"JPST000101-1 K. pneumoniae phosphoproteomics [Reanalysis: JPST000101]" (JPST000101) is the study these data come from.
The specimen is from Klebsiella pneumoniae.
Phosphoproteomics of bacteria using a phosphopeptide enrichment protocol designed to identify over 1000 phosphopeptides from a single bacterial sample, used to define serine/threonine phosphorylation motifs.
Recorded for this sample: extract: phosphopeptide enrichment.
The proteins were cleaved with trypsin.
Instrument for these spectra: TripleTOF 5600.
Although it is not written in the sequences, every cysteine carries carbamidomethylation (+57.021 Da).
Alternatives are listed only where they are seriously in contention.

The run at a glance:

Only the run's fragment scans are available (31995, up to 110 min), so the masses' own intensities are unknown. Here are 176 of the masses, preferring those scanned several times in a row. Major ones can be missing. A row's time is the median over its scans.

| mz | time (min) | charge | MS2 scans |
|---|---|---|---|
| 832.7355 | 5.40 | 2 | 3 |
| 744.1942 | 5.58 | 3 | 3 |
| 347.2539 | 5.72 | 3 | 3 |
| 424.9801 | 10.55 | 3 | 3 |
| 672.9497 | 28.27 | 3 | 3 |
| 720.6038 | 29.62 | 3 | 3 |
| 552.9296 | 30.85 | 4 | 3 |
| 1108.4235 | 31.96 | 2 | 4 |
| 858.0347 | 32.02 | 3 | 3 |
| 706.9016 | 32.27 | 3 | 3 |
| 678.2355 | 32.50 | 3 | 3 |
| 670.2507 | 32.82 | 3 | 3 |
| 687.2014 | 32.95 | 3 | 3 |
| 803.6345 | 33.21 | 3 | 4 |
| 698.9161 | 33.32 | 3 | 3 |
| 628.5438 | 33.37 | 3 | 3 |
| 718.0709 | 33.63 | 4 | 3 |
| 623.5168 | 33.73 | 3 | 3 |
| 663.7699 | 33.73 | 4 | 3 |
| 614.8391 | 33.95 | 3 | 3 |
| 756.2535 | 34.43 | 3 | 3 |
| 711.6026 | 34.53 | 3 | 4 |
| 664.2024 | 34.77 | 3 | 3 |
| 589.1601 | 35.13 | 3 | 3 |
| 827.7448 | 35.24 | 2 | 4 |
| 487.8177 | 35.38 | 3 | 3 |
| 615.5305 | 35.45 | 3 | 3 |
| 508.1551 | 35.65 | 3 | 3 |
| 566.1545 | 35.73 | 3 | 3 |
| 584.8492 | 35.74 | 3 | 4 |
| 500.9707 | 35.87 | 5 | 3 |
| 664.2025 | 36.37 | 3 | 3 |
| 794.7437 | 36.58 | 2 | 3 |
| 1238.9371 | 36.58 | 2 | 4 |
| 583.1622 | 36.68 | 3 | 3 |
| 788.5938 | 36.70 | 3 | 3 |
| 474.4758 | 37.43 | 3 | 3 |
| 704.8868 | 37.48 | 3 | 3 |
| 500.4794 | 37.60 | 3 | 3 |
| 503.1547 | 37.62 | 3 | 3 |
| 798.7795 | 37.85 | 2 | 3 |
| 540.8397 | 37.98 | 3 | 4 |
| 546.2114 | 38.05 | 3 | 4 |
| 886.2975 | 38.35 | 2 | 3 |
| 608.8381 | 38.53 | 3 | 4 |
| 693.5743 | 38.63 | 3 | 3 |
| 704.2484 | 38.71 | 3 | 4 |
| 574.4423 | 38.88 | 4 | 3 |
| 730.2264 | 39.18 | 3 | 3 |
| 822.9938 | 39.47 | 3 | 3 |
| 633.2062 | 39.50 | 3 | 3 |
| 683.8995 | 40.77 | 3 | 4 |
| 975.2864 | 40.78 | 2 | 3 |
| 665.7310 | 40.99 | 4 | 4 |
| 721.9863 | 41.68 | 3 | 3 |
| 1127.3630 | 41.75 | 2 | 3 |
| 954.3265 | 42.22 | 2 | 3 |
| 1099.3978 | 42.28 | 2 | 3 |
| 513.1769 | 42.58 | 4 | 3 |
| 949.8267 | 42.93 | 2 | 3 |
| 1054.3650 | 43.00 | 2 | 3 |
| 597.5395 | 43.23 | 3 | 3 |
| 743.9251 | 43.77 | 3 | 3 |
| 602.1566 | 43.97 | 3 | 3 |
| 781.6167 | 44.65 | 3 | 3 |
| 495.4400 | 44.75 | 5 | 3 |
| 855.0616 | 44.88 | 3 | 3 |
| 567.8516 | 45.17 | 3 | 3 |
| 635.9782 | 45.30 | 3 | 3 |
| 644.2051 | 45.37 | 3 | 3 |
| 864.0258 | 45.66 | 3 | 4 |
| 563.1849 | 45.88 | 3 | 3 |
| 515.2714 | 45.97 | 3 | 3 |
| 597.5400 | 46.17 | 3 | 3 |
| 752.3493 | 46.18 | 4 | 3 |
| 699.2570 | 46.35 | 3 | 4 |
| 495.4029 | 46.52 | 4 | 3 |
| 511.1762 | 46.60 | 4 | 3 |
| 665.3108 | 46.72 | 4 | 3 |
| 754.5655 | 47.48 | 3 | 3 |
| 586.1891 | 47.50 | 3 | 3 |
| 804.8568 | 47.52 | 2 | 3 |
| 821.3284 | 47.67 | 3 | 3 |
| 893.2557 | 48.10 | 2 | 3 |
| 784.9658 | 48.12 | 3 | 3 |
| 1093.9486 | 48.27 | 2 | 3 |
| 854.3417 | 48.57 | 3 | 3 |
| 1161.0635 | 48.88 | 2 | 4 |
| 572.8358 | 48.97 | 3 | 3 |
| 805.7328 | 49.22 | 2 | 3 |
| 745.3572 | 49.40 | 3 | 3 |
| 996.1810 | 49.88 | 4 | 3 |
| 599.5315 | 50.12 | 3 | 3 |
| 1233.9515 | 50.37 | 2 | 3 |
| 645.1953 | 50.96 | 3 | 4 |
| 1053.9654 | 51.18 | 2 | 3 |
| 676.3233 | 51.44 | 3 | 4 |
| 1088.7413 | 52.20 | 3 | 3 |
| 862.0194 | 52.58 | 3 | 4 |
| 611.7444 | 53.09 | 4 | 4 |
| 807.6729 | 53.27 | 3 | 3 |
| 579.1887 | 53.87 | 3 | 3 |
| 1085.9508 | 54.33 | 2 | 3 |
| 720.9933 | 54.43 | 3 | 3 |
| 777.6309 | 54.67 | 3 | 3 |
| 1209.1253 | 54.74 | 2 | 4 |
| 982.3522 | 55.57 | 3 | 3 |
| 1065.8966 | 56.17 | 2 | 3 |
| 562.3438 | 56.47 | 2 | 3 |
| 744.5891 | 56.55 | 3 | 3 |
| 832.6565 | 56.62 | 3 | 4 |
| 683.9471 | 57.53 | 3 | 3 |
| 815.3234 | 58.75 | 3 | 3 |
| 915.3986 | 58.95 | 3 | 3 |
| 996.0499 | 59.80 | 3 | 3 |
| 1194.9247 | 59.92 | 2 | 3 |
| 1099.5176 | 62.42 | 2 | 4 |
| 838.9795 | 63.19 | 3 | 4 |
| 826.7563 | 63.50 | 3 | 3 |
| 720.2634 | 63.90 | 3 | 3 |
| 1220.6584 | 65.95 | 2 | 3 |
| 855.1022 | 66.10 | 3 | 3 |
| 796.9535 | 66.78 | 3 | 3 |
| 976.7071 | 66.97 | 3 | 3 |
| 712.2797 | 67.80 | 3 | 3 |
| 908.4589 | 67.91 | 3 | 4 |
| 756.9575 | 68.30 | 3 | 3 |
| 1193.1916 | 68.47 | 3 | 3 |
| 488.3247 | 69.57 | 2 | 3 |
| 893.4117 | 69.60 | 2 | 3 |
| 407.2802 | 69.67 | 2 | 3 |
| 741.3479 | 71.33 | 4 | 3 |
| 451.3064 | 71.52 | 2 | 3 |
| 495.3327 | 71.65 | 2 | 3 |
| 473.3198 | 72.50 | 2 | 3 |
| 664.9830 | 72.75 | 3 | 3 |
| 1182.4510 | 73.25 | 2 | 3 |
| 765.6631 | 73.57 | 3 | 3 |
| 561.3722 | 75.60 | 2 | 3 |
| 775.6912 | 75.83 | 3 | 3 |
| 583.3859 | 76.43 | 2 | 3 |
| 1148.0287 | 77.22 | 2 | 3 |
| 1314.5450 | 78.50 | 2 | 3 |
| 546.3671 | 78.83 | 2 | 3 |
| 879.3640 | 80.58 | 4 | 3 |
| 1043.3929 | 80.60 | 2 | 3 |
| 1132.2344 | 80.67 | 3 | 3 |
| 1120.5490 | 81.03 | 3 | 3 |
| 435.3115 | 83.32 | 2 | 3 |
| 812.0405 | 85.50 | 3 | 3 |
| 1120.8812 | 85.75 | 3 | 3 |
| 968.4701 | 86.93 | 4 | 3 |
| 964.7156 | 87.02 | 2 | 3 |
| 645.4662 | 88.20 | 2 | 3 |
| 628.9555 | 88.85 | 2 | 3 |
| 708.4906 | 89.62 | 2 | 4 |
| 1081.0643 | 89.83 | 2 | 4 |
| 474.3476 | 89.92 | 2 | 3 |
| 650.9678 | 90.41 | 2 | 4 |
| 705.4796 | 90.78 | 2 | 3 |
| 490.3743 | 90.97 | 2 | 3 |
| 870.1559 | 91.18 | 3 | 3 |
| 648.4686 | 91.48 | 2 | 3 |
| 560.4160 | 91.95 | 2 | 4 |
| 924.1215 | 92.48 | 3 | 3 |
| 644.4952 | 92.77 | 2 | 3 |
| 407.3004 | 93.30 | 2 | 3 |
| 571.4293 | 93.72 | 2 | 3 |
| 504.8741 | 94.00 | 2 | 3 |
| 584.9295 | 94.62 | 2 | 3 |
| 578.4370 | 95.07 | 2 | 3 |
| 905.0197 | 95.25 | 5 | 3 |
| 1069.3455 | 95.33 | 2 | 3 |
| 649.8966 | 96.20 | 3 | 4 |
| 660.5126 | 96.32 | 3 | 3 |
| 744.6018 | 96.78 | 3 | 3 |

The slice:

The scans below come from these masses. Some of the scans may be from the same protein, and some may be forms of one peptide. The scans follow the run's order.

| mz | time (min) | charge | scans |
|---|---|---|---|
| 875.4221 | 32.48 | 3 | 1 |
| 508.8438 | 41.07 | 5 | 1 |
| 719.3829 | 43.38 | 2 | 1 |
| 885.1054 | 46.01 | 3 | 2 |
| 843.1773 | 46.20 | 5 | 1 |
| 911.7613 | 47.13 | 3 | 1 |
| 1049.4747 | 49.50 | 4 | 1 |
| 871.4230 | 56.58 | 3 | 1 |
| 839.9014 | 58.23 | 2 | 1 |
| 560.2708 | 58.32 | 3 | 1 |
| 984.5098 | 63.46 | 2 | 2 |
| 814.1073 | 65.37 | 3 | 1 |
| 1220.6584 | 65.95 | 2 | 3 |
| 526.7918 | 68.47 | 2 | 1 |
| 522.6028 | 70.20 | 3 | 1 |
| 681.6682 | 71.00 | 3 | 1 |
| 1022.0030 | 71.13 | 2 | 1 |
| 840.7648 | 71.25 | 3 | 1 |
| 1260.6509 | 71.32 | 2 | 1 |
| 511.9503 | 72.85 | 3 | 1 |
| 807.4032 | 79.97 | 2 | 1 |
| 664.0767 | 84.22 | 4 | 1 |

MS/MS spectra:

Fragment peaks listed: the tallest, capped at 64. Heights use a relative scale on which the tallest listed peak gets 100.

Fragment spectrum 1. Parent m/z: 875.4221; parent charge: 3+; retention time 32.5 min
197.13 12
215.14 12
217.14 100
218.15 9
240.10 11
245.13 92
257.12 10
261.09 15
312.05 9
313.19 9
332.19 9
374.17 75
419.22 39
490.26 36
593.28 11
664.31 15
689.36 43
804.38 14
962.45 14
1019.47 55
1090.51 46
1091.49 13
Peak annotations:
- a2, 217.14
- b2, 245.13
- b3, 374.17
- y11, 1019.47
- y12, 1090.51
- y7, 689.36
- y4, 419.22
- y5, 490.26
- internal-ME, 261.09
- y8, 804.38
- y10, 962.45
- internal-QQ, 257.12
- y3, 332.19
- internal-IAQ, 313.19
- y2, 218.15
Hits:
* LMEIAQQQHAQQQAGSADAQASNAK: very likely, 90%
Source protein: Chaperone protein DnaK (dnaK, A6T4F4)

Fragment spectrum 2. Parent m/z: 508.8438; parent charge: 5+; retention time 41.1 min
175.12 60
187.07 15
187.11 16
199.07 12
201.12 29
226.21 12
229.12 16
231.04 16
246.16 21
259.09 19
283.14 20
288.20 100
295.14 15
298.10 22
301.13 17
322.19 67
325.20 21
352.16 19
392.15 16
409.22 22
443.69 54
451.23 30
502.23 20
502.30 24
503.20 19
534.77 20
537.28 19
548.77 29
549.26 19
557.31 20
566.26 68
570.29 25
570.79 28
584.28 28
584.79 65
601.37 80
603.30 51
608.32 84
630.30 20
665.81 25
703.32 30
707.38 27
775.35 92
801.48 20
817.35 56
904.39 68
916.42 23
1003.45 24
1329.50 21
Peak annotations:
- b6, 608.32
- y4, 566.26
- y2, 322.19
- y1, 175.12
- y6, 817.35
- y3, 451.23
- y5, 703.32
- b11++, 584.28
- b7, 707.38
- b12++, 665.81
- y7, 916.42
- b3, 325.20
- internal-PRPGE, 537.28
- y5++, 352.16
Hits:
* APRPGEVHGEHYFFVNHDEFR: near certain, 99%
Source protein: Guanylate kinase (gmk, A0A0J4XEH1)

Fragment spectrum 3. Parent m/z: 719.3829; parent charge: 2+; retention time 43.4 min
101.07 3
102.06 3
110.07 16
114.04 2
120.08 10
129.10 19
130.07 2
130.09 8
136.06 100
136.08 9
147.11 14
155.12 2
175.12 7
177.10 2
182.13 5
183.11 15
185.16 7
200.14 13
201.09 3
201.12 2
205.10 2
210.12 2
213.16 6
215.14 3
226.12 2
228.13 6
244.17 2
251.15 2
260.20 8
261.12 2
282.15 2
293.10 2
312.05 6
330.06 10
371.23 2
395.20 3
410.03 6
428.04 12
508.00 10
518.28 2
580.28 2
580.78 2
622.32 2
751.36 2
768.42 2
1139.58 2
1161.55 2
Peak annotations:
- y1-H2O, 129.10
- Imm-H, 110.07
- y1, 147.11
- a2, 200.14
- y2, 260.20
- y1-NH3, 130.09
- b2, 228.13
- b7-H2O++, 395.20
- Imm-E, 102.06
- a1, 101.07
- b10-H2O++, 580.78
- y6, 768.42
- b10-NH3, 1161.55
- y4, 518.28
- y9, 1139.58
- b2-H2O, 210.12
- y3-H2O, 371.23
- b3-NH3, 282.15
Hits:
* QVAEELHLEEIK: very likely, 90%
Source protein: Flavodoxin (fldA, O07026)

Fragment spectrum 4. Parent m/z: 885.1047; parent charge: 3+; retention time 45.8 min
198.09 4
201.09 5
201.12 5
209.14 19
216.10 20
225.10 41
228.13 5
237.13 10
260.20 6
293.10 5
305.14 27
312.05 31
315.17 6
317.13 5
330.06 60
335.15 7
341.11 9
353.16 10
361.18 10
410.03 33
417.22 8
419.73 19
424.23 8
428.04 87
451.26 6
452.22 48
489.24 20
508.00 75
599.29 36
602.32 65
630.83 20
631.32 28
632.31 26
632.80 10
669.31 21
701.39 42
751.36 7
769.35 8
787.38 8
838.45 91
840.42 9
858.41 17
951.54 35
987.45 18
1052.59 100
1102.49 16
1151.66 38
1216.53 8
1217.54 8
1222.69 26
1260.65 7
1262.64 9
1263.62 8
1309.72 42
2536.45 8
Peak annotations:
- y9, 1052.59
- y7, 838.45
- y5, 602.32
- b4, 452.22
- y12, 1309.72
- y6, 701.39
- b2, 225.10
- y10, 1151.66
- b5, 599.29
- y8, 951.54
- y11, 1222.69
- b6-NH3, 669.31
- internal-SQ, 216.10
- y4, 489.24
- internal-HV-CO, 209.14
- y7++, 419.73
- b9, 987.45
- b8, 858.41
- b10, 1102.49
- internal-HV, 237.13
- y3, 361.18
- b3, 353.16
- b7, 787.38
- a4, 424.23
- b11, 1216.53
- b3-H2O, 335.15
- internal-VTIH, 451.26
- internal-SQV, 315.17
- internal-VT, 201.12
- internal-QV, 228.13
- internal-AE, 201.09
- internal-SQ-H2O, 198.09
Hits:
* HSQVFSTAEDNQSAVTIHVLQGER: near certain, 99%
Source protein: Chaperone protein DnaK (dnaK, A6T4F4)

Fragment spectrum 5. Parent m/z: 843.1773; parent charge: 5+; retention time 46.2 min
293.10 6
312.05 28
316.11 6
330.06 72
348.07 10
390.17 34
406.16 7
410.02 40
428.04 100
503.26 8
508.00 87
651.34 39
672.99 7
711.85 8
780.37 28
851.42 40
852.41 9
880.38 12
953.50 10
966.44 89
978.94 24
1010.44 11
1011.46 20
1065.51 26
Peak annotations:
- y8, 966.44
- y7, 851.42
- y5, 651.34
- b3, 390.17
- y6, 780.37
- y9, 1065.51
- b12++, 711.85
- b4, 503.26
- internal-EFE, 406.16
- internal-DAE, 316.11
Hits:
* LM(+15.99)EIAQQQHAQQQAGSADAQAS(+79.97)NAKDDDVVDAEFEEVK with an M+1 precursor: long shot, 30%
* LM(+15.99)EIAQQQHAQQQAGS(+79.97)ADAQASNAKDDDVVDAEFEEVK with an M+1 precursor: long shot, 25%
Source protein: Chaperone protein DnaK (dnaK, A6T4F4), if the peptide is right

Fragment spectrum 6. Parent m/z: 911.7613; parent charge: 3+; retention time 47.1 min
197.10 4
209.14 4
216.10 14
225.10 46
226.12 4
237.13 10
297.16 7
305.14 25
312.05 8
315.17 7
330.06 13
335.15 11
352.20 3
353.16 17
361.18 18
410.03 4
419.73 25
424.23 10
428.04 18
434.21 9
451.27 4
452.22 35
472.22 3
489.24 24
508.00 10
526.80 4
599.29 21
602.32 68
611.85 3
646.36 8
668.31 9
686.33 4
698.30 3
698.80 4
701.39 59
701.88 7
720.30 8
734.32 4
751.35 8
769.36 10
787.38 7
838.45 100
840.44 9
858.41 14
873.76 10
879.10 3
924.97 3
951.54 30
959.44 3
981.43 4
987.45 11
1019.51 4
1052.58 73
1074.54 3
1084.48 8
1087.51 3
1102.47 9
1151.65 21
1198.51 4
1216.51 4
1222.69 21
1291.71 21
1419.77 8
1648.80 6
Relative to scan 4, the neutral mass is about 79.97 Da heavier. Shared peaks include that scan's y5, y6, y7, y7++, y8, y9, y10 and y11.
Peak annotations:
- y7, 838.45
- y9, 1052.58
- y5, 602.32
- y6, 701.39
- b2, 225.10
- b4, 452.22
- y8, 951.54
- y7++, 419.73
- y4, 489.24
- y10, 1151.65
- y11, 1222.69
- y12-H3PO4, 1291.71
- b5, 599.29
- y3, 361.18
- b3, 353.16
- b8, 858.41
- internal-SQ, 216.10
- b9, 987.45
- b3-H2O, 335.15
- a4, 424.23
- b7-H2O, 769.36
- internal-HV, 237.13
- b10, 1102.47
- b6-H2O, 668.31
- b4-H2O, 434.21
- y13-H3PO4, 1419.77
- y12-H3PO4++, 646.36
- internal-SQV-H2O, 297.16
- b7, 787.38
- internal-SQV, 315.17
- b11-H2O, 1198.51
- internal-VTIH, 451.27
- b6, 686.33
- internal-HV-CO, 209.14
- a2, 197.10
- y9++, 526.80
- precursor-H3PO4+++, 879.10
- y11++, 611.85
- y4-NH3, 472.22
- internal-TIH, 352.20
Hits:
* HSQVFSTAEDNQS(+79.97)AVTIHVLQGER: near certain, 99%
Source protein: Chaperone protein DnaK (dnaK, A6T4F4)

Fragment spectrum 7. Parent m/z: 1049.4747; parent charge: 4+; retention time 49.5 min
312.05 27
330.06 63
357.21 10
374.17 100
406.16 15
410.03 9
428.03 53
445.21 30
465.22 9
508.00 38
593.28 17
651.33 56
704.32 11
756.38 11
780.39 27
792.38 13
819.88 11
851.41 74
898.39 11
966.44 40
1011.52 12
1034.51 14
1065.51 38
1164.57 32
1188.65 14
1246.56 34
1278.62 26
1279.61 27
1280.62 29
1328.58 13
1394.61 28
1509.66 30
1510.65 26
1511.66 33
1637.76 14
Peak annotations:
- b3, 374.17
- y7, 851.41
- y5, 651.33
- y8, 966.44
- y9, 1065.51
- y24-H3PO4++, 1246.56
- y10, 1164.57
- y13, 1509.66
- internal-MEIA, 445.21
- y11 iso1, 1280.62
- y12, 1394.61
- y6, 780.39
- y11, 1279.61
- b11, 1278.62
- internal-EFE, 406.16
- y14, 1637.76
- y3-H2O, 357.21
- internal-QQHA, 465.22
Hits:
* LMEIAQQQHAQQQAGSADAQAS(+79.97)NAKDDDVVDAEFEEVK: toss-up, 50%
* LMEIAQQQHAQQQAGS(+79.97)ADAQASNAKDDDVVDAEFEEVK: toss-up, 40%
Source protein: Chaperone protein DnaK (dnaK, A6T4F4)

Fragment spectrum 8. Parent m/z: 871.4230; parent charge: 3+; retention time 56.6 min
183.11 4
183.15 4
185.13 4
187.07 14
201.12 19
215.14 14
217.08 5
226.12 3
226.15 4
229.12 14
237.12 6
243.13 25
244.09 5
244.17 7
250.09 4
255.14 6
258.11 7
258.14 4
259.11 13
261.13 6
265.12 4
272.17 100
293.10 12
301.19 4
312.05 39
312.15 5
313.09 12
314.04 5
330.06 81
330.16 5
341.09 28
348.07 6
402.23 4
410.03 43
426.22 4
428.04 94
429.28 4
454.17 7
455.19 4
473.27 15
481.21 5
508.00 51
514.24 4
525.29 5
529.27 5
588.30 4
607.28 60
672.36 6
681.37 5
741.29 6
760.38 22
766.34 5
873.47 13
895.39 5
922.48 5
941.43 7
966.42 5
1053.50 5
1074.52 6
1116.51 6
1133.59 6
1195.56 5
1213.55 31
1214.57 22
Peak annotations:
- y11++, 607.28
- y11, 1213.55
- b2, 243.13
- y8, 760.38
- y5, 473.27
- a2, 215.14
- y9, 873.47
- internal-ADA, 258.11
- internal-LPY(+79.97), 454.17
- y2, 244.17
- internal-PY(+79.97)ITAD, 741.29
- y10, 1116.51
- internal-ELS-H2O, 312.15
- internal-ELS, 330.16
- y3, 301.19
- y6, 588.30
- y2-H2O, 226.15
- y4, 402.23
Hits:
* IELSSAQQTDVNLPY(+79.97)ITADATGPK: very likely, 90%
Source protein: Chaperone protein DnaK (dnaK, A6T4F4)

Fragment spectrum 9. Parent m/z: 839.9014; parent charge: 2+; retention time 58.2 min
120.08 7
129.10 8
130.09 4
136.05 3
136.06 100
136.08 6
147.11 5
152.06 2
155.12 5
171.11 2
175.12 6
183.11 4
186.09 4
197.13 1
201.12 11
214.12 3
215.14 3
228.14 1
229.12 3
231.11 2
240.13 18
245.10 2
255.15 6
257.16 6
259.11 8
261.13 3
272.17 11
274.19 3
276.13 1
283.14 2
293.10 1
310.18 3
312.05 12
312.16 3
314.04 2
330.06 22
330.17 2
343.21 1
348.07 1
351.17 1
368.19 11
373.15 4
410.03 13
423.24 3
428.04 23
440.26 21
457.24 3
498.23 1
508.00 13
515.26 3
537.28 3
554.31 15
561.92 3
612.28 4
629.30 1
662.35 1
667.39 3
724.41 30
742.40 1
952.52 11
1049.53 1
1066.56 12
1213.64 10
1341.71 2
Peak annotations:
- y7, 724.41
- y4, 440.26
- b3-H3PO4, 240.13
- y5, 554.31
- y10, 1066.56
- y2, 272.17
- y9, 952.52
- b4-H3PO4, 368.19
- y11, 1213.64
- Imm-F, 120.08
- y1, 175.12
- y2-NH3, 255.15
- b2-H3PO4, 183.11
- y6, 667.39
- y5-NH3, 537.28
- b5-H3PO4, 515.26
- y4-NH3, 423.24
- b6-H3PO4, 629.30
- y3, 343.21
- y10-NH3, 1049.53
Hits:
* S(+79.97)LGQFNLDGINPAPR: near certain, 99%
Source protein: Chaperone protein DnaK (dnaK, A6T4F4)

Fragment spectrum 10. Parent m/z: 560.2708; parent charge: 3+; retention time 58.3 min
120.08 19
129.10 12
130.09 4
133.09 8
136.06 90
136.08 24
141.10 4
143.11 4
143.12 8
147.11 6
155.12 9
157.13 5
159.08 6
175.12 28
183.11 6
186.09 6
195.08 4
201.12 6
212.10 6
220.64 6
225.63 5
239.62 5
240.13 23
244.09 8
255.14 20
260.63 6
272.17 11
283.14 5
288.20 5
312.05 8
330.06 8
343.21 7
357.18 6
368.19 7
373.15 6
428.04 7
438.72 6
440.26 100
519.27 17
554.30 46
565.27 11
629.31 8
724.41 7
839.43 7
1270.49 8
The same neutral mass as scan 9, in a different charge state and at about the same time. Recurring here: scan 9's y1, y2, y3, y4, y5 and y7.
Peak annotations:
- y4, 440.26
- y5, 554.30
- y1, 175.12
- b3-H3PO4, 240.13
- y2-NH3, 255.14
- Imm-F, 120.08
- y2, 272.17
- b6-H3PO4, 629.31
- y7, 724.41
- y8, 839.43
- y3, 343.21
- b4-H3PO4, 368.19
- b2-H3PO4, 183.11
- internal-NP, 212.10
- internal-GQ, 186.09
- y4++, 220.64
- internal-NPA, 283.14
Hits:
* S(+79.97)LGQFNLDGINPAPR: near certain, 99%
Source protein: Chaperone protein DnaK (dnaK, A6T4F4)

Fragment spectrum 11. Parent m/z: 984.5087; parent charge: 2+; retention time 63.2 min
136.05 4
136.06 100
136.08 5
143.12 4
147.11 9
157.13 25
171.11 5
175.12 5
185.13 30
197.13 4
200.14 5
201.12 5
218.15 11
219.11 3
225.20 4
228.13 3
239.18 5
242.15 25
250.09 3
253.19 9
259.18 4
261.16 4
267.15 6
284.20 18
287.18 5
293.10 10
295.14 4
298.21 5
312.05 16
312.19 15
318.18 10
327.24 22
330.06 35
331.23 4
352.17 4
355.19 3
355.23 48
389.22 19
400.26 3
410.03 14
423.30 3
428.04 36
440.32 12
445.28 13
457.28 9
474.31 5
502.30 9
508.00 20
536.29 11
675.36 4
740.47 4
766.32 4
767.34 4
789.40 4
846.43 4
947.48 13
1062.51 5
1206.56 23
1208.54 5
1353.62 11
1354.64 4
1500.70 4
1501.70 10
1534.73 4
Peak annotations:
- b4, 355.23
- b2, 185.13
- a2, 157.13
- y12, 1206.56
- a4, 327.24
- internal-IIG, 284.20
- y9, 947.48
- y4, 445.28
- y13, 1353.62
- y2, 218.15
- internal-GIF, 318.18
- y1, 147.11
- y10, 1062.51
- y2-H2O, 200.14
- b3, 298.21
- y2-NH3, 201.12
- y14, 1500.70
- y8, 846.43
- internal-FFG, 352.17
- y6, 675.36
- y3, 331.23
Hits:
* AIIGIFFGSDTGNTENIAK: near certain, 99%
Source protein: Flavodoxin (fldA, O07026)

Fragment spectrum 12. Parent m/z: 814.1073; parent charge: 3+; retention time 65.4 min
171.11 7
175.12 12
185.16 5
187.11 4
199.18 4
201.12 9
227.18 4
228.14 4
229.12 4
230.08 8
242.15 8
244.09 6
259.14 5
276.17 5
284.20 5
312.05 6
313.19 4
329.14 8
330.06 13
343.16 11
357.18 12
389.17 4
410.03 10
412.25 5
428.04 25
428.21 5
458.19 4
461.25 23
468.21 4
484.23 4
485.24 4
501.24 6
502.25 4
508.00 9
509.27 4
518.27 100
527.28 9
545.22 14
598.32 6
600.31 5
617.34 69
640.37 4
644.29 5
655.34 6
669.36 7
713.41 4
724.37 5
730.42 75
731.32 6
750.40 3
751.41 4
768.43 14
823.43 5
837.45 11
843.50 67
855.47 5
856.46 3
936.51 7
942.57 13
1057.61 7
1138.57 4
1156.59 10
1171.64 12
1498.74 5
Peak annotations:
- y5, 518.27
- y7, 730.42
- y6, 617.34
- y8, 843.50
- y4, 461.25
- b8, 768.43
- y9, 942.57
- y11, 1171.64
- internal-LQD, 357.18
- y1, 175.12
- internal-DIN, 343.16
- b9-H2O, 837.45
- b12, 1156.59
- b5, 527.28
- internal-LS, 201.12
- internal-ND, 230.08
- internal-NDV, 329.14
- internal-LQ, 242.15
- b10-H2O, 936.51
- y10, 1057.61
- b2, 171.11
- y5-NH3, 501.24
- b7, 655.34
- internal-QD, 244.09
- b6, 598.32
- b4, 412.25
- y2, 276.17
- b3, 284.20
- y2-NH3, 259.14
- internal-ALQD, 428.21
- b15, 1498.74
- y6-NH3, 600.31
- internal-SV, 187.11
- internal-SVSD, 389.17
- internal-IL-CO, 199.18
- b5-H2O, 509.27
- internal-DIND, 458.19
- internal-IN, 228.14
- internal-DI, 229.12
- internal-IL, 227.18
- b12-H2O, 1138.57
- internal-ALQ, 313.19
Hits:
* VALQDAGLSVSDINDVILVGGQTR: near certain, 99%
Source protein: Chaperone protein DnaK (dnaK, A6T4F4)

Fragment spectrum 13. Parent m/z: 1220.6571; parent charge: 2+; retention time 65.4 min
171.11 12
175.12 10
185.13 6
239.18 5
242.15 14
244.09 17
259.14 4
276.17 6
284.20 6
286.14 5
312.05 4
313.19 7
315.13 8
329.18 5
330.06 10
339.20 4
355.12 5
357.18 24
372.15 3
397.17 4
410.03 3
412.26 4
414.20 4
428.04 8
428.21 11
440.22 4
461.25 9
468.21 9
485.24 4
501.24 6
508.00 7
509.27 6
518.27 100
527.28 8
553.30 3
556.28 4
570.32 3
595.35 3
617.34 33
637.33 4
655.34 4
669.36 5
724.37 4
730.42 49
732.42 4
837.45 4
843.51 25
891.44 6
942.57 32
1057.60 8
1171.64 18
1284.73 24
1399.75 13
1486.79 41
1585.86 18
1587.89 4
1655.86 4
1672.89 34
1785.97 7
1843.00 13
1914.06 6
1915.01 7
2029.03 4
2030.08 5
Same neutral mass as scan 12, in a different charge state and at about the same time. The peaks in common include that scan's y4, y5, y6, y7, y8, y9, y10 and y11.
Peak annotations:
- y5, 518.27
- y7, 730.42
- y14, 1486.79
- y16, 1672.89
- y6, 617.34
- y9, 942.57
- y8, 843.51
- y12, 1284.73
- internal-LQD, 357.18
- y11, 1171.64
- y15, 1585.86
- internal-QD, 244.09
- internal-LQ, 242.15
- y18, 1843.00
- y13, 1399.75
- b2, 171.11
- internal-ALQD, 428.21
- y1, 175.12
- y4, 461.25
- internal-QDA, 315.13
- y10, 1057.60
- b5, 527.28
- y17, 1785.97
- internal-ALQ, 313.19
- y5-NH3, 501.24
- y2, 276.17
- b5-H2O, 509.27
- internal-AL, 185.13
- b3, 284.20
- internal-AGLS, 329.18
- y2-NH3, 259.14
- b7, 655.34
- b9-H2O, 837.45
- b4, 412.26
- y16-NH3, 1655.86
- b7-H2O, 637.33
- internal-QDAG, 372.15
Hits:
* VALQDAGLSVSDINDVILVGGQTR: near certain, 99%
Source protein: Chaperone protein DnaK (dnaK, A6T4F4)

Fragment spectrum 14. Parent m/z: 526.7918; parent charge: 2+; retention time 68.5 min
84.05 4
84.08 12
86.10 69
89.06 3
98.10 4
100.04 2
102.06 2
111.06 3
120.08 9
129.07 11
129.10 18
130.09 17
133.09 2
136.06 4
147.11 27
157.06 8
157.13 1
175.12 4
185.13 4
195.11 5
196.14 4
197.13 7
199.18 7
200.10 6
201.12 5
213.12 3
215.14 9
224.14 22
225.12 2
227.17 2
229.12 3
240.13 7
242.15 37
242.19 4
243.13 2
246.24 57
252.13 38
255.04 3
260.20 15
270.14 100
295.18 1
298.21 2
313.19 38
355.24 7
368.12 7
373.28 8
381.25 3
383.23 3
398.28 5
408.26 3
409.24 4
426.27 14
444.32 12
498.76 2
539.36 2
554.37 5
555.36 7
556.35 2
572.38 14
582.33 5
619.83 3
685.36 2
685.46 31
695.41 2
Peak annotations:
- b3-H3PO4, 270.14
- Imm-L/I, 86.10
- internal-IQA, 313.19
- internal-IQ, 242.15
- y6, 685.46
- y1, 147.11
- y1-H2O, 129.10
- y1-NH3, 130.09
- y2, 260.20
- internal-LIQA, 426.27
- y5, 572.38
- Imm-K-NH3, 84.08
- y4, 444.32
- y3, 373.28
- b2-H3PO4, 157.06
- b3, 368.12
- internal-LI-CO, 199.18
- internal-LIQ, 355.24
- internal-QA, 200.10
- b6-H3PO4, 582.33
- internal-AL, 185.13
- Imm-Q-NH3, 84.05
- y2-H2O, 242.19
- b4-H3PO4, 383.23
- b2, 255.04
- internal-ALL, 298.21
- internal-LI, 227.17
- b7-H3PO4, 695.41
- internal-AL-CO, 157.13
Hits:
* SS(+79.97)LIQALLK: likely, 75%
* S(+79.97)SLIQALLK: long shot, 20%
Source protein: Guanylate kinase (gmk, A0A0J4XEH1)

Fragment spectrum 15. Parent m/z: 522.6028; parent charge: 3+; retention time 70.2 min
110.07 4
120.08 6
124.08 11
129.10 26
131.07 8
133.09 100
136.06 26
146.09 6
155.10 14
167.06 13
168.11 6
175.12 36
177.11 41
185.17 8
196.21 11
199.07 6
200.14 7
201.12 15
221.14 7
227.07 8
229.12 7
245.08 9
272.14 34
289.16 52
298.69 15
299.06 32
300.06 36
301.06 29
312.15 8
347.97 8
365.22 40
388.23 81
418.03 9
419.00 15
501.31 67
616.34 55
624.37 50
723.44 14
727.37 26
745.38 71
Peak annotations:
- y3, 388.23
- y6, 745.38
- y4, 501.31
- y5, 616.34
- y2, 289.16
- b6-H3PO4, 624.37
- y1, 175.12
- y2-NH3, 272.14
- y6-H2O, 727.37
- internal-VE-CO, 201.12
- b7-H3PO4, 723.44
- internal-ED, 245.08
- internal-ED-H2O, 227.07
- internal-VE, 229.12
- b2, 200.14
Hits:
* AKLES(+79.97)LVEDLVNR: near certain, 99%
Source protein: Chaperone protein DnaK (dnaK, A6T4F4)

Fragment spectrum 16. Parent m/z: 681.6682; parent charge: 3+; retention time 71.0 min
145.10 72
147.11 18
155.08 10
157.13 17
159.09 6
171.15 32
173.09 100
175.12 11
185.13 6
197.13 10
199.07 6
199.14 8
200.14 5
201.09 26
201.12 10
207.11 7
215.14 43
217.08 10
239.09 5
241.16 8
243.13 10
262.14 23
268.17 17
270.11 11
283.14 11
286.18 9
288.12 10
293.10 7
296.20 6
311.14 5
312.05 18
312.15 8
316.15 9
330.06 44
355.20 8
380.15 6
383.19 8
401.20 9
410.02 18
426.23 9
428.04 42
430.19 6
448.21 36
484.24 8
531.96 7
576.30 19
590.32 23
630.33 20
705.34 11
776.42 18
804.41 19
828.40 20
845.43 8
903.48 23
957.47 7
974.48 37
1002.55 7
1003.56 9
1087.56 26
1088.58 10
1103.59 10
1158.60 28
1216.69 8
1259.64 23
Peak annotations:
- b2, 173.09
- a2, 145.10
- internal-LT, 215.14
- y9-H3PO4, 974.48
- y4, 448.21
- y11-H3PO4, 1158.60
- y10-H3PO4, 1087.56
- y2, 262.14
- y12-H3PO4, 1259.64
- y12-H3PO4++, 630.33
- y5, 576.30
- y1, 147.11
- y7, 776.42
- b3-H2O, 268.17
- internal-AI-CO, 157.13
- internal-ESA-H2O, 270.11
- internal-IE, 243.13
- internal-ESA, 288.12
- internal-LT-H2O, 197.13
- internal-ES, 217.08
- internal-SL, 201.12
- b2-H2O, 155.08
- internal-AIES, 401.20
- b3, 286.18
- b5-H2O, 484.24
- y8-H3PO4, 845.43
- y4-H2O, 430.19
- internal-AI, 185.13
- internal-ES-H2O, 199.07
Hits:
* TAIESALTALES(+79.97)SLKGEDK: very likely, 95%
Source protein: Chaperone protein DnaK (dnaK, A6T4F4)
Likely also present: AEFYSEVLTVVVDGKEEK, charge 3, m/z 681.35; its peaks: b2 201.09, y5 590.32, y7 804.41, y8 903.48, y9 1002.55

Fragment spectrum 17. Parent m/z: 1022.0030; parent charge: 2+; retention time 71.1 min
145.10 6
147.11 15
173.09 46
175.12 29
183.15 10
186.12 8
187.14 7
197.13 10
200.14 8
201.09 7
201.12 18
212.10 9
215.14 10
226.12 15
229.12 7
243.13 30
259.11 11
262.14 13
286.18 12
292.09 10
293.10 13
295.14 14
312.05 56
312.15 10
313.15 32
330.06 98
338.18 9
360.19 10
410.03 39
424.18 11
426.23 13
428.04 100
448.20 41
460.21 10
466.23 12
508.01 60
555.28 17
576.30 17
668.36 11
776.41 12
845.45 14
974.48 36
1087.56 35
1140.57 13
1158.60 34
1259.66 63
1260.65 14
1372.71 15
The same neutral mass as scan 16, at another charge and at about the same time. The peaks in common include scan 16's b2, b3, y1, y2, y4, y5 and y7.
Peak annotations:
- b2, 173.09
- y4, 448.20
- y9-H3PO4, 974.48
- y10-H3PO4, 1087.56
- y11-H3PO4, 1158.60
- b6-H2O, 555.28
- y5, 576.30
- y1, 147.11
- y2, 262.14
- b3, 286.18
- y7, 776.41
- b7-H2O, 668.36
- a2, 145.10
Hits:
* TAIESALTALES(+79.97)SLKGEDK: very likely, 90%
* TAIESALTALESS(+79.97)LKGEDK: long shot, 10%
Source protein: Chaperone protein DnaK (dnaK, A6T4F4)

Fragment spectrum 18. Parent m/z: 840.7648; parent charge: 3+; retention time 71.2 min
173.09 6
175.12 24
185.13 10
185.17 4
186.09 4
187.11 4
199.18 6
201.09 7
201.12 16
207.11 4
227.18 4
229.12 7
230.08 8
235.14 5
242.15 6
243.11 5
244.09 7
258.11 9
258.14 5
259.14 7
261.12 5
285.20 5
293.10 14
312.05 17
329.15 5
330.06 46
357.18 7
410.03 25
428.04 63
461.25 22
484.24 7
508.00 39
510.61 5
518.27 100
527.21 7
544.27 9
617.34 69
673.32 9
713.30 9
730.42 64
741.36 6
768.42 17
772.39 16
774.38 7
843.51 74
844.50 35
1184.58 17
Relative to scan 12, this peptide measures about 79.97 Da heavier. Shared peaks include that scan's b8, y1, y4, y5, y6, y7 and y8.
Peak annotations:
- y5, 518.27
- y8, 843.51
- y6, 617.34
- y7, 730.42
- y1, 175.12
- y4, 461.25
- b8, 768.42
- internal-LS, 201.12
- internal-AL, 185.13
- internal-ND, 230.08
- internal-QD, 244.09
- y2-NH3, 259.14
- internal-LQD, 357.18
- internal-DI, 229.12
- internal-LQ, 242.15
- internal-IL-CO, 199.18
- internal-GGQ, 243.11
- internal-NDV, 329.15
- internal-GLS, 258.14
- internal-IL, 227.18
- internal-SV, 187.11
- internal-GQ, 186.09
Hits:
* VALQDAGLSVS(+79.97)DINDVILVGGQTR: toss-up, 55%
* VALQDAGLS(+79.97)VSDINDVILVGGQTR: long shot, 35%
Source protein: Chaperone protein DnaK (dnaK, A6T4F4)

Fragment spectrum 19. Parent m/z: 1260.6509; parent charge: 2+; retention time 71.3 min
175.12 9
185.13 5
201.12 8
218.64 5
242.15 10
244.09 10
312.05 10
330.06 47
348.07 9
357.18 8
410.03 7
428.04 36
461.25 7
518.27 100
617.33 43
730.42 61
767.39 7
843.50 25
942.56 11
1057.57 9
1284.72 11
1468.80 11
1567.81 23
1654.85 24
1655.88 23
Relative to scan 12, the neutral mass is about 79.99 Da heavier. Recurring here: scan 12's y1, y4, y5, y6, y7, y8 and y9.
Peak annotations:
- y5, 518.27
- y7, 730.42
- y6, 617.33
- y8, 843.50
- y16-H3PO4, 1654.85
- y12, 1284.72
- y9, 942.56
- y14-H3PO4, 1468.80
- internal-QD, 244.09
- internal-LQ, 242.15
- y1, 175.12
- internal-LS, 201.12
- internal-LQD, 357.18
- y4, 461.25
- internal-AL, 185.13
Hits:
* VALQDAGLSVS(+79.97)DINDVILVGGQTR: toss-up, 50%
* VALQDAGLS(+79.97)VSDINDVILVGGQTR: toss-up, 40%
Source protein: Chaperone protein DnaK (dnaK, A6T4F4)

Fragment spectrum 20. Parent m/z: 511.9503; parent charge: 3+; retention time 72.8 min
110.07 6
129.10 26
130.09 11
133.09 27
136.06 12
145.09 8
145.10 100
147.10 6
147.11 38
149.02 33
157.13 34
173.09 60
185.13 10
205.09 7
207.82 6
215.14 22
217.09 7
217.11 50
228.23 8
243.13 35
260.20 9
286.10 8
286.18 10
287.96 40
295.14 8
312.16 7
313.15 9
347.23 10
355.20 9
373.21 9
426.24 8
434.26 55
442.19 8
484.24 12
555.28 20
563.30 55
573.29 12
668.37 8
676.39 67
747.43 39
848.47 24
Compared with scan 16, this peptide measures about 509.15 Da lighter. Shared peaks include scan 16's b2, b3 and y1.
Peak annotations:
- a2, 145.10
- y6, 676.39
- b2, 173.09
- y4, 434.26
- y5, 563.30
- y7, 747.43
- y1, 147.11
- internal-IE, 243.13
- internal-AI-CO, 157.13
- y1-H2O, 129.10
- y8, 848.47
- internal-LT, 215.14
- b6-H2O, 555.28
- b5-H2O, 484.24
- b6, 573.29
- y1-NH3, 130.09
- b3, 286.18
- internal-AI, 185.13
- y3, 347.23
- y2, 260.20
- internal-SALT, 373.21
- b7-H2O, 668.37
Hits:
* TAIESALTALESSLK: near certain, 99%
Source protein: Chaperone protein DnaK (dnaK, A6T4F4)

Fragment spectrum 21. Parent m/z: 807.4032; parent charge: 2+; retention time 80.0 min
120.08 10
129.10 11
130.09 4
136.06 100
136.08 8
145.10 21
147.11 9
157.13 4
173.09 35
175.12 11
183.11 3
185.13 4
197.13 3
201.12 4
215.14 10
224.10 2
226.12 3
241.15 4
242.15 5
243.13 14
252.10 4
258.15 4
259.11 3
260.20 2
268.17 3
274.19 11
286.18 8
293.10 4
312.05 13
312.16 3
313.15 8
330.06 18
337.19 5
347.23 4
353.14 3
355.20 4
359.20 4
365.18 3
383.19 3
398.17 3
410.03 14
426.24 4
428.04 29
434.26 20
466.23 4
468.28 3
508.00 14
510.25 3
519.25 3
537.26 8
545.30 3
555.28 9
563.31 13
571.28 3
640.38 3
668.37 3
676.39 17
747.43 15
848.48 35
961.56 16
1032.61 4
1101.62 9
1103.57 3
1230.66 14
Relative to scan 20, this peptide measures about 79.96 Da heavier. The peaks in common include that scan's y1, y2, y3, y4, y5, y6, y7 and y8.
Peak annotations:
- y8, 848.48
- b2, 173.09
- a2, 145.10
- y4, 434.26
- y6, 676.39
- y9, 961.56
- y7, 747.43
- y12-H3PO4, 1230.66
- y5, 563.31
- y1-H2O, 129.10
- y11-H3PO4, 1101.62
- y1, 147.11
- b6-H3PO4, 555.28
- b3, 286.18
- y3, 347.23
- y1-NH3, 130.09
- y10, 1032.61
- b7-H3PO4, 668.37
- y5-H2O, 545.30
- b3-H2O, 268.17
- y2, 260.20
Hits:
* TAIES(+79.97)ALTALESSLK: near certain, 99%
Source protein: Chaperone protein DnaK (dnaK, A6T4F4)

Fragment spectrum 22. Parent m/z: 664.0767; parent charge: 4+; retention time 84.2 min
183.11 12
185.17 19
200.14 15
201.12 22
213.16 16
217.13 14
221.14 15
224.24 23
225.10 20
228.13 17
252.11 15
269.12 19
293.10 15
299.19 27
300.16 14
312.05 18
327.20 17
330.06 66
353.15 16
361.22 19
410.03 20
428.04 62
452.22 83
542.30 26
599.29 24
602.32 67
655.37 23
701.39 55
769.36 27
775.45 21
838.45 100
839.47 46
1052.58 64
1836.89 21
The same neutral mass as scan 4, at another charge, but 38 min later. Recurring here: that scan's b2, b3, b4, b5, y5, y6, y7 and y9.
Peak annotations:
- y7, 838.45
- b4, 452.22
- y5, 602.32
- y9, 1052.58
- y6, 701.39
- b7-H2O, 769.36
- b5, 599.29
- y12++, 655.37
- internal-VT, 201.12
- b2, 225.10
- internal-VL-CO, 185.17
- internal-QV, 228.13
- b3, 353.15
- internal-VL, 213.16
- internal-QV-CO, 200.14
- b5++, 300.16
- internal-VT-H2O, 183.11
Hits:
* HSQVFSTAEDNQSAVTIHVLQGER: very likely, 90%
Source protein: Chaperone protein DnaK (dnaK, A6T4F4)

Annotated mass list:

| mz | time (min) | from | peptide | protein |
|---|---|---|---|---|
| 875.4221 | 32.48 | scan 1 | LMEIAQQQHAQQQAGSADAQASNAK | dnaK |
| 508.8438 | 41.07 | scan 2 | APRPGEVHGEHYFFVNHDEFR | gmk |
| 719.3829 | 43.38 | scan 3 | QVAEELHLEEIK | fldA |
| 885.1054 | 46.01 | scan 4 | HSQVFSTAEDNQSAVTIHVLQGER | dnaK |
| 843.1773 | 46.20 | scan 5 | LM(+15.99)EIAQQQHAQQQAGSADAQAS(+79.97)NAKDDDVVDAEFEEVK with an M+1 precursor (only a guess) | dnaK, if the peptide is right |
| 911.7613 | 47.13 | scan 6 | HSQVFSTAEDNQS(+79.97)AVTIHVLQGER | dnaK |
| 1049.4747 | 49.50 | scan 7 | LMEIAQQQHAQQQAGSADAQAS(+79.97)NAKDDDVVDAEFEEVK (site uncertain) | dnaK |
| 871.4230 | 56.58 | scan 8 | IELSSAQQTDVNLPY(+79.97)ITADATGPK | dnaK |
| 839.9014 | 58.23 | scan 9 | S(+79.97)LGQFNLDGINPAPR | dnaK |
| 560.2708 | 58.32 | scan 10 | S(+79.97)LGQFNLDGINPAPR | dnaK |
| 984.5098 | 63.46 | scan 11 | AIIGIFFGSDTGNTENIAK | fldA |
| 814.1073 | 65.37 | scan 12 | VALQDAGLSVSDINDVILVGGQTR | dnaK |
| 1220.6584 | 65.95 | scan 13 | VALQDAGLSVSDINDVILVGGQTR | dnaK |
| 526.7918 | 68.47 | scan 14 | SS(+79.97)LIQALLK (site uncertain) | gmk |
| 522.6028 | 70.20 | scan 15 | AKLES(+79.97)LVEDLVNR | dnaK |
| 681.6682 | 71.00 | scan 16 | TAIESALTALES(+79.97)SLKGEDK | dnaK |
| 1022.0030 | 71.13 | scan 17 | TAIESALTALES(+79.97)SLKGEDK (site uncertain) | dnaK |
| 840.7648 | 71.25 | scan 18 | VALQDAGLSVS(+79.97)DINDVILVGGQTR (site uncertain) | dnaK |
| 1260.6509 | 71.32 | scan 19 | VALQDAGLSVS(+79.97)DINDVILVGGQTR (site uncertain) | dnaK |
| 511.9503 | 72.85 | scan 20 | TAIESALTALESSLK | dnaK |
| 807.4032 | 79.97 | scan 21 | TAIES(+79.97)ALTALESSLK | dnaK |
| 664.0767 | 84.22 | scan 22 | HSQVFSTAEDNQSAVTIHVLQGER | dnaK |

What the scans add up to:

- Scans 1, 4, 6, 7, 8, 9, 10, 12, 13, 15, 16, 17, 18, 19, 20, 21 and 22: 9 peptides of Chaperone protein DnaK (dnaK, A6T4F4). These scans cover residues 271-294, 303-315, 322-345, 422-445, 453-467, 563-581 and 598-635 of its 638 residues. Scan 5 may belong here too.
- Scans 2 and 14: 2 peptides of Guanylate kinase (gmk, A0A0J4XEH1). These scans cover residues 55-63 and 80-100 of its 244 residues.
- Scans 3 and 11: 2 peptides of Flavodoxin (fldA, O07026). These scans cover residues 2-20 and 163-174 of its 176 residues.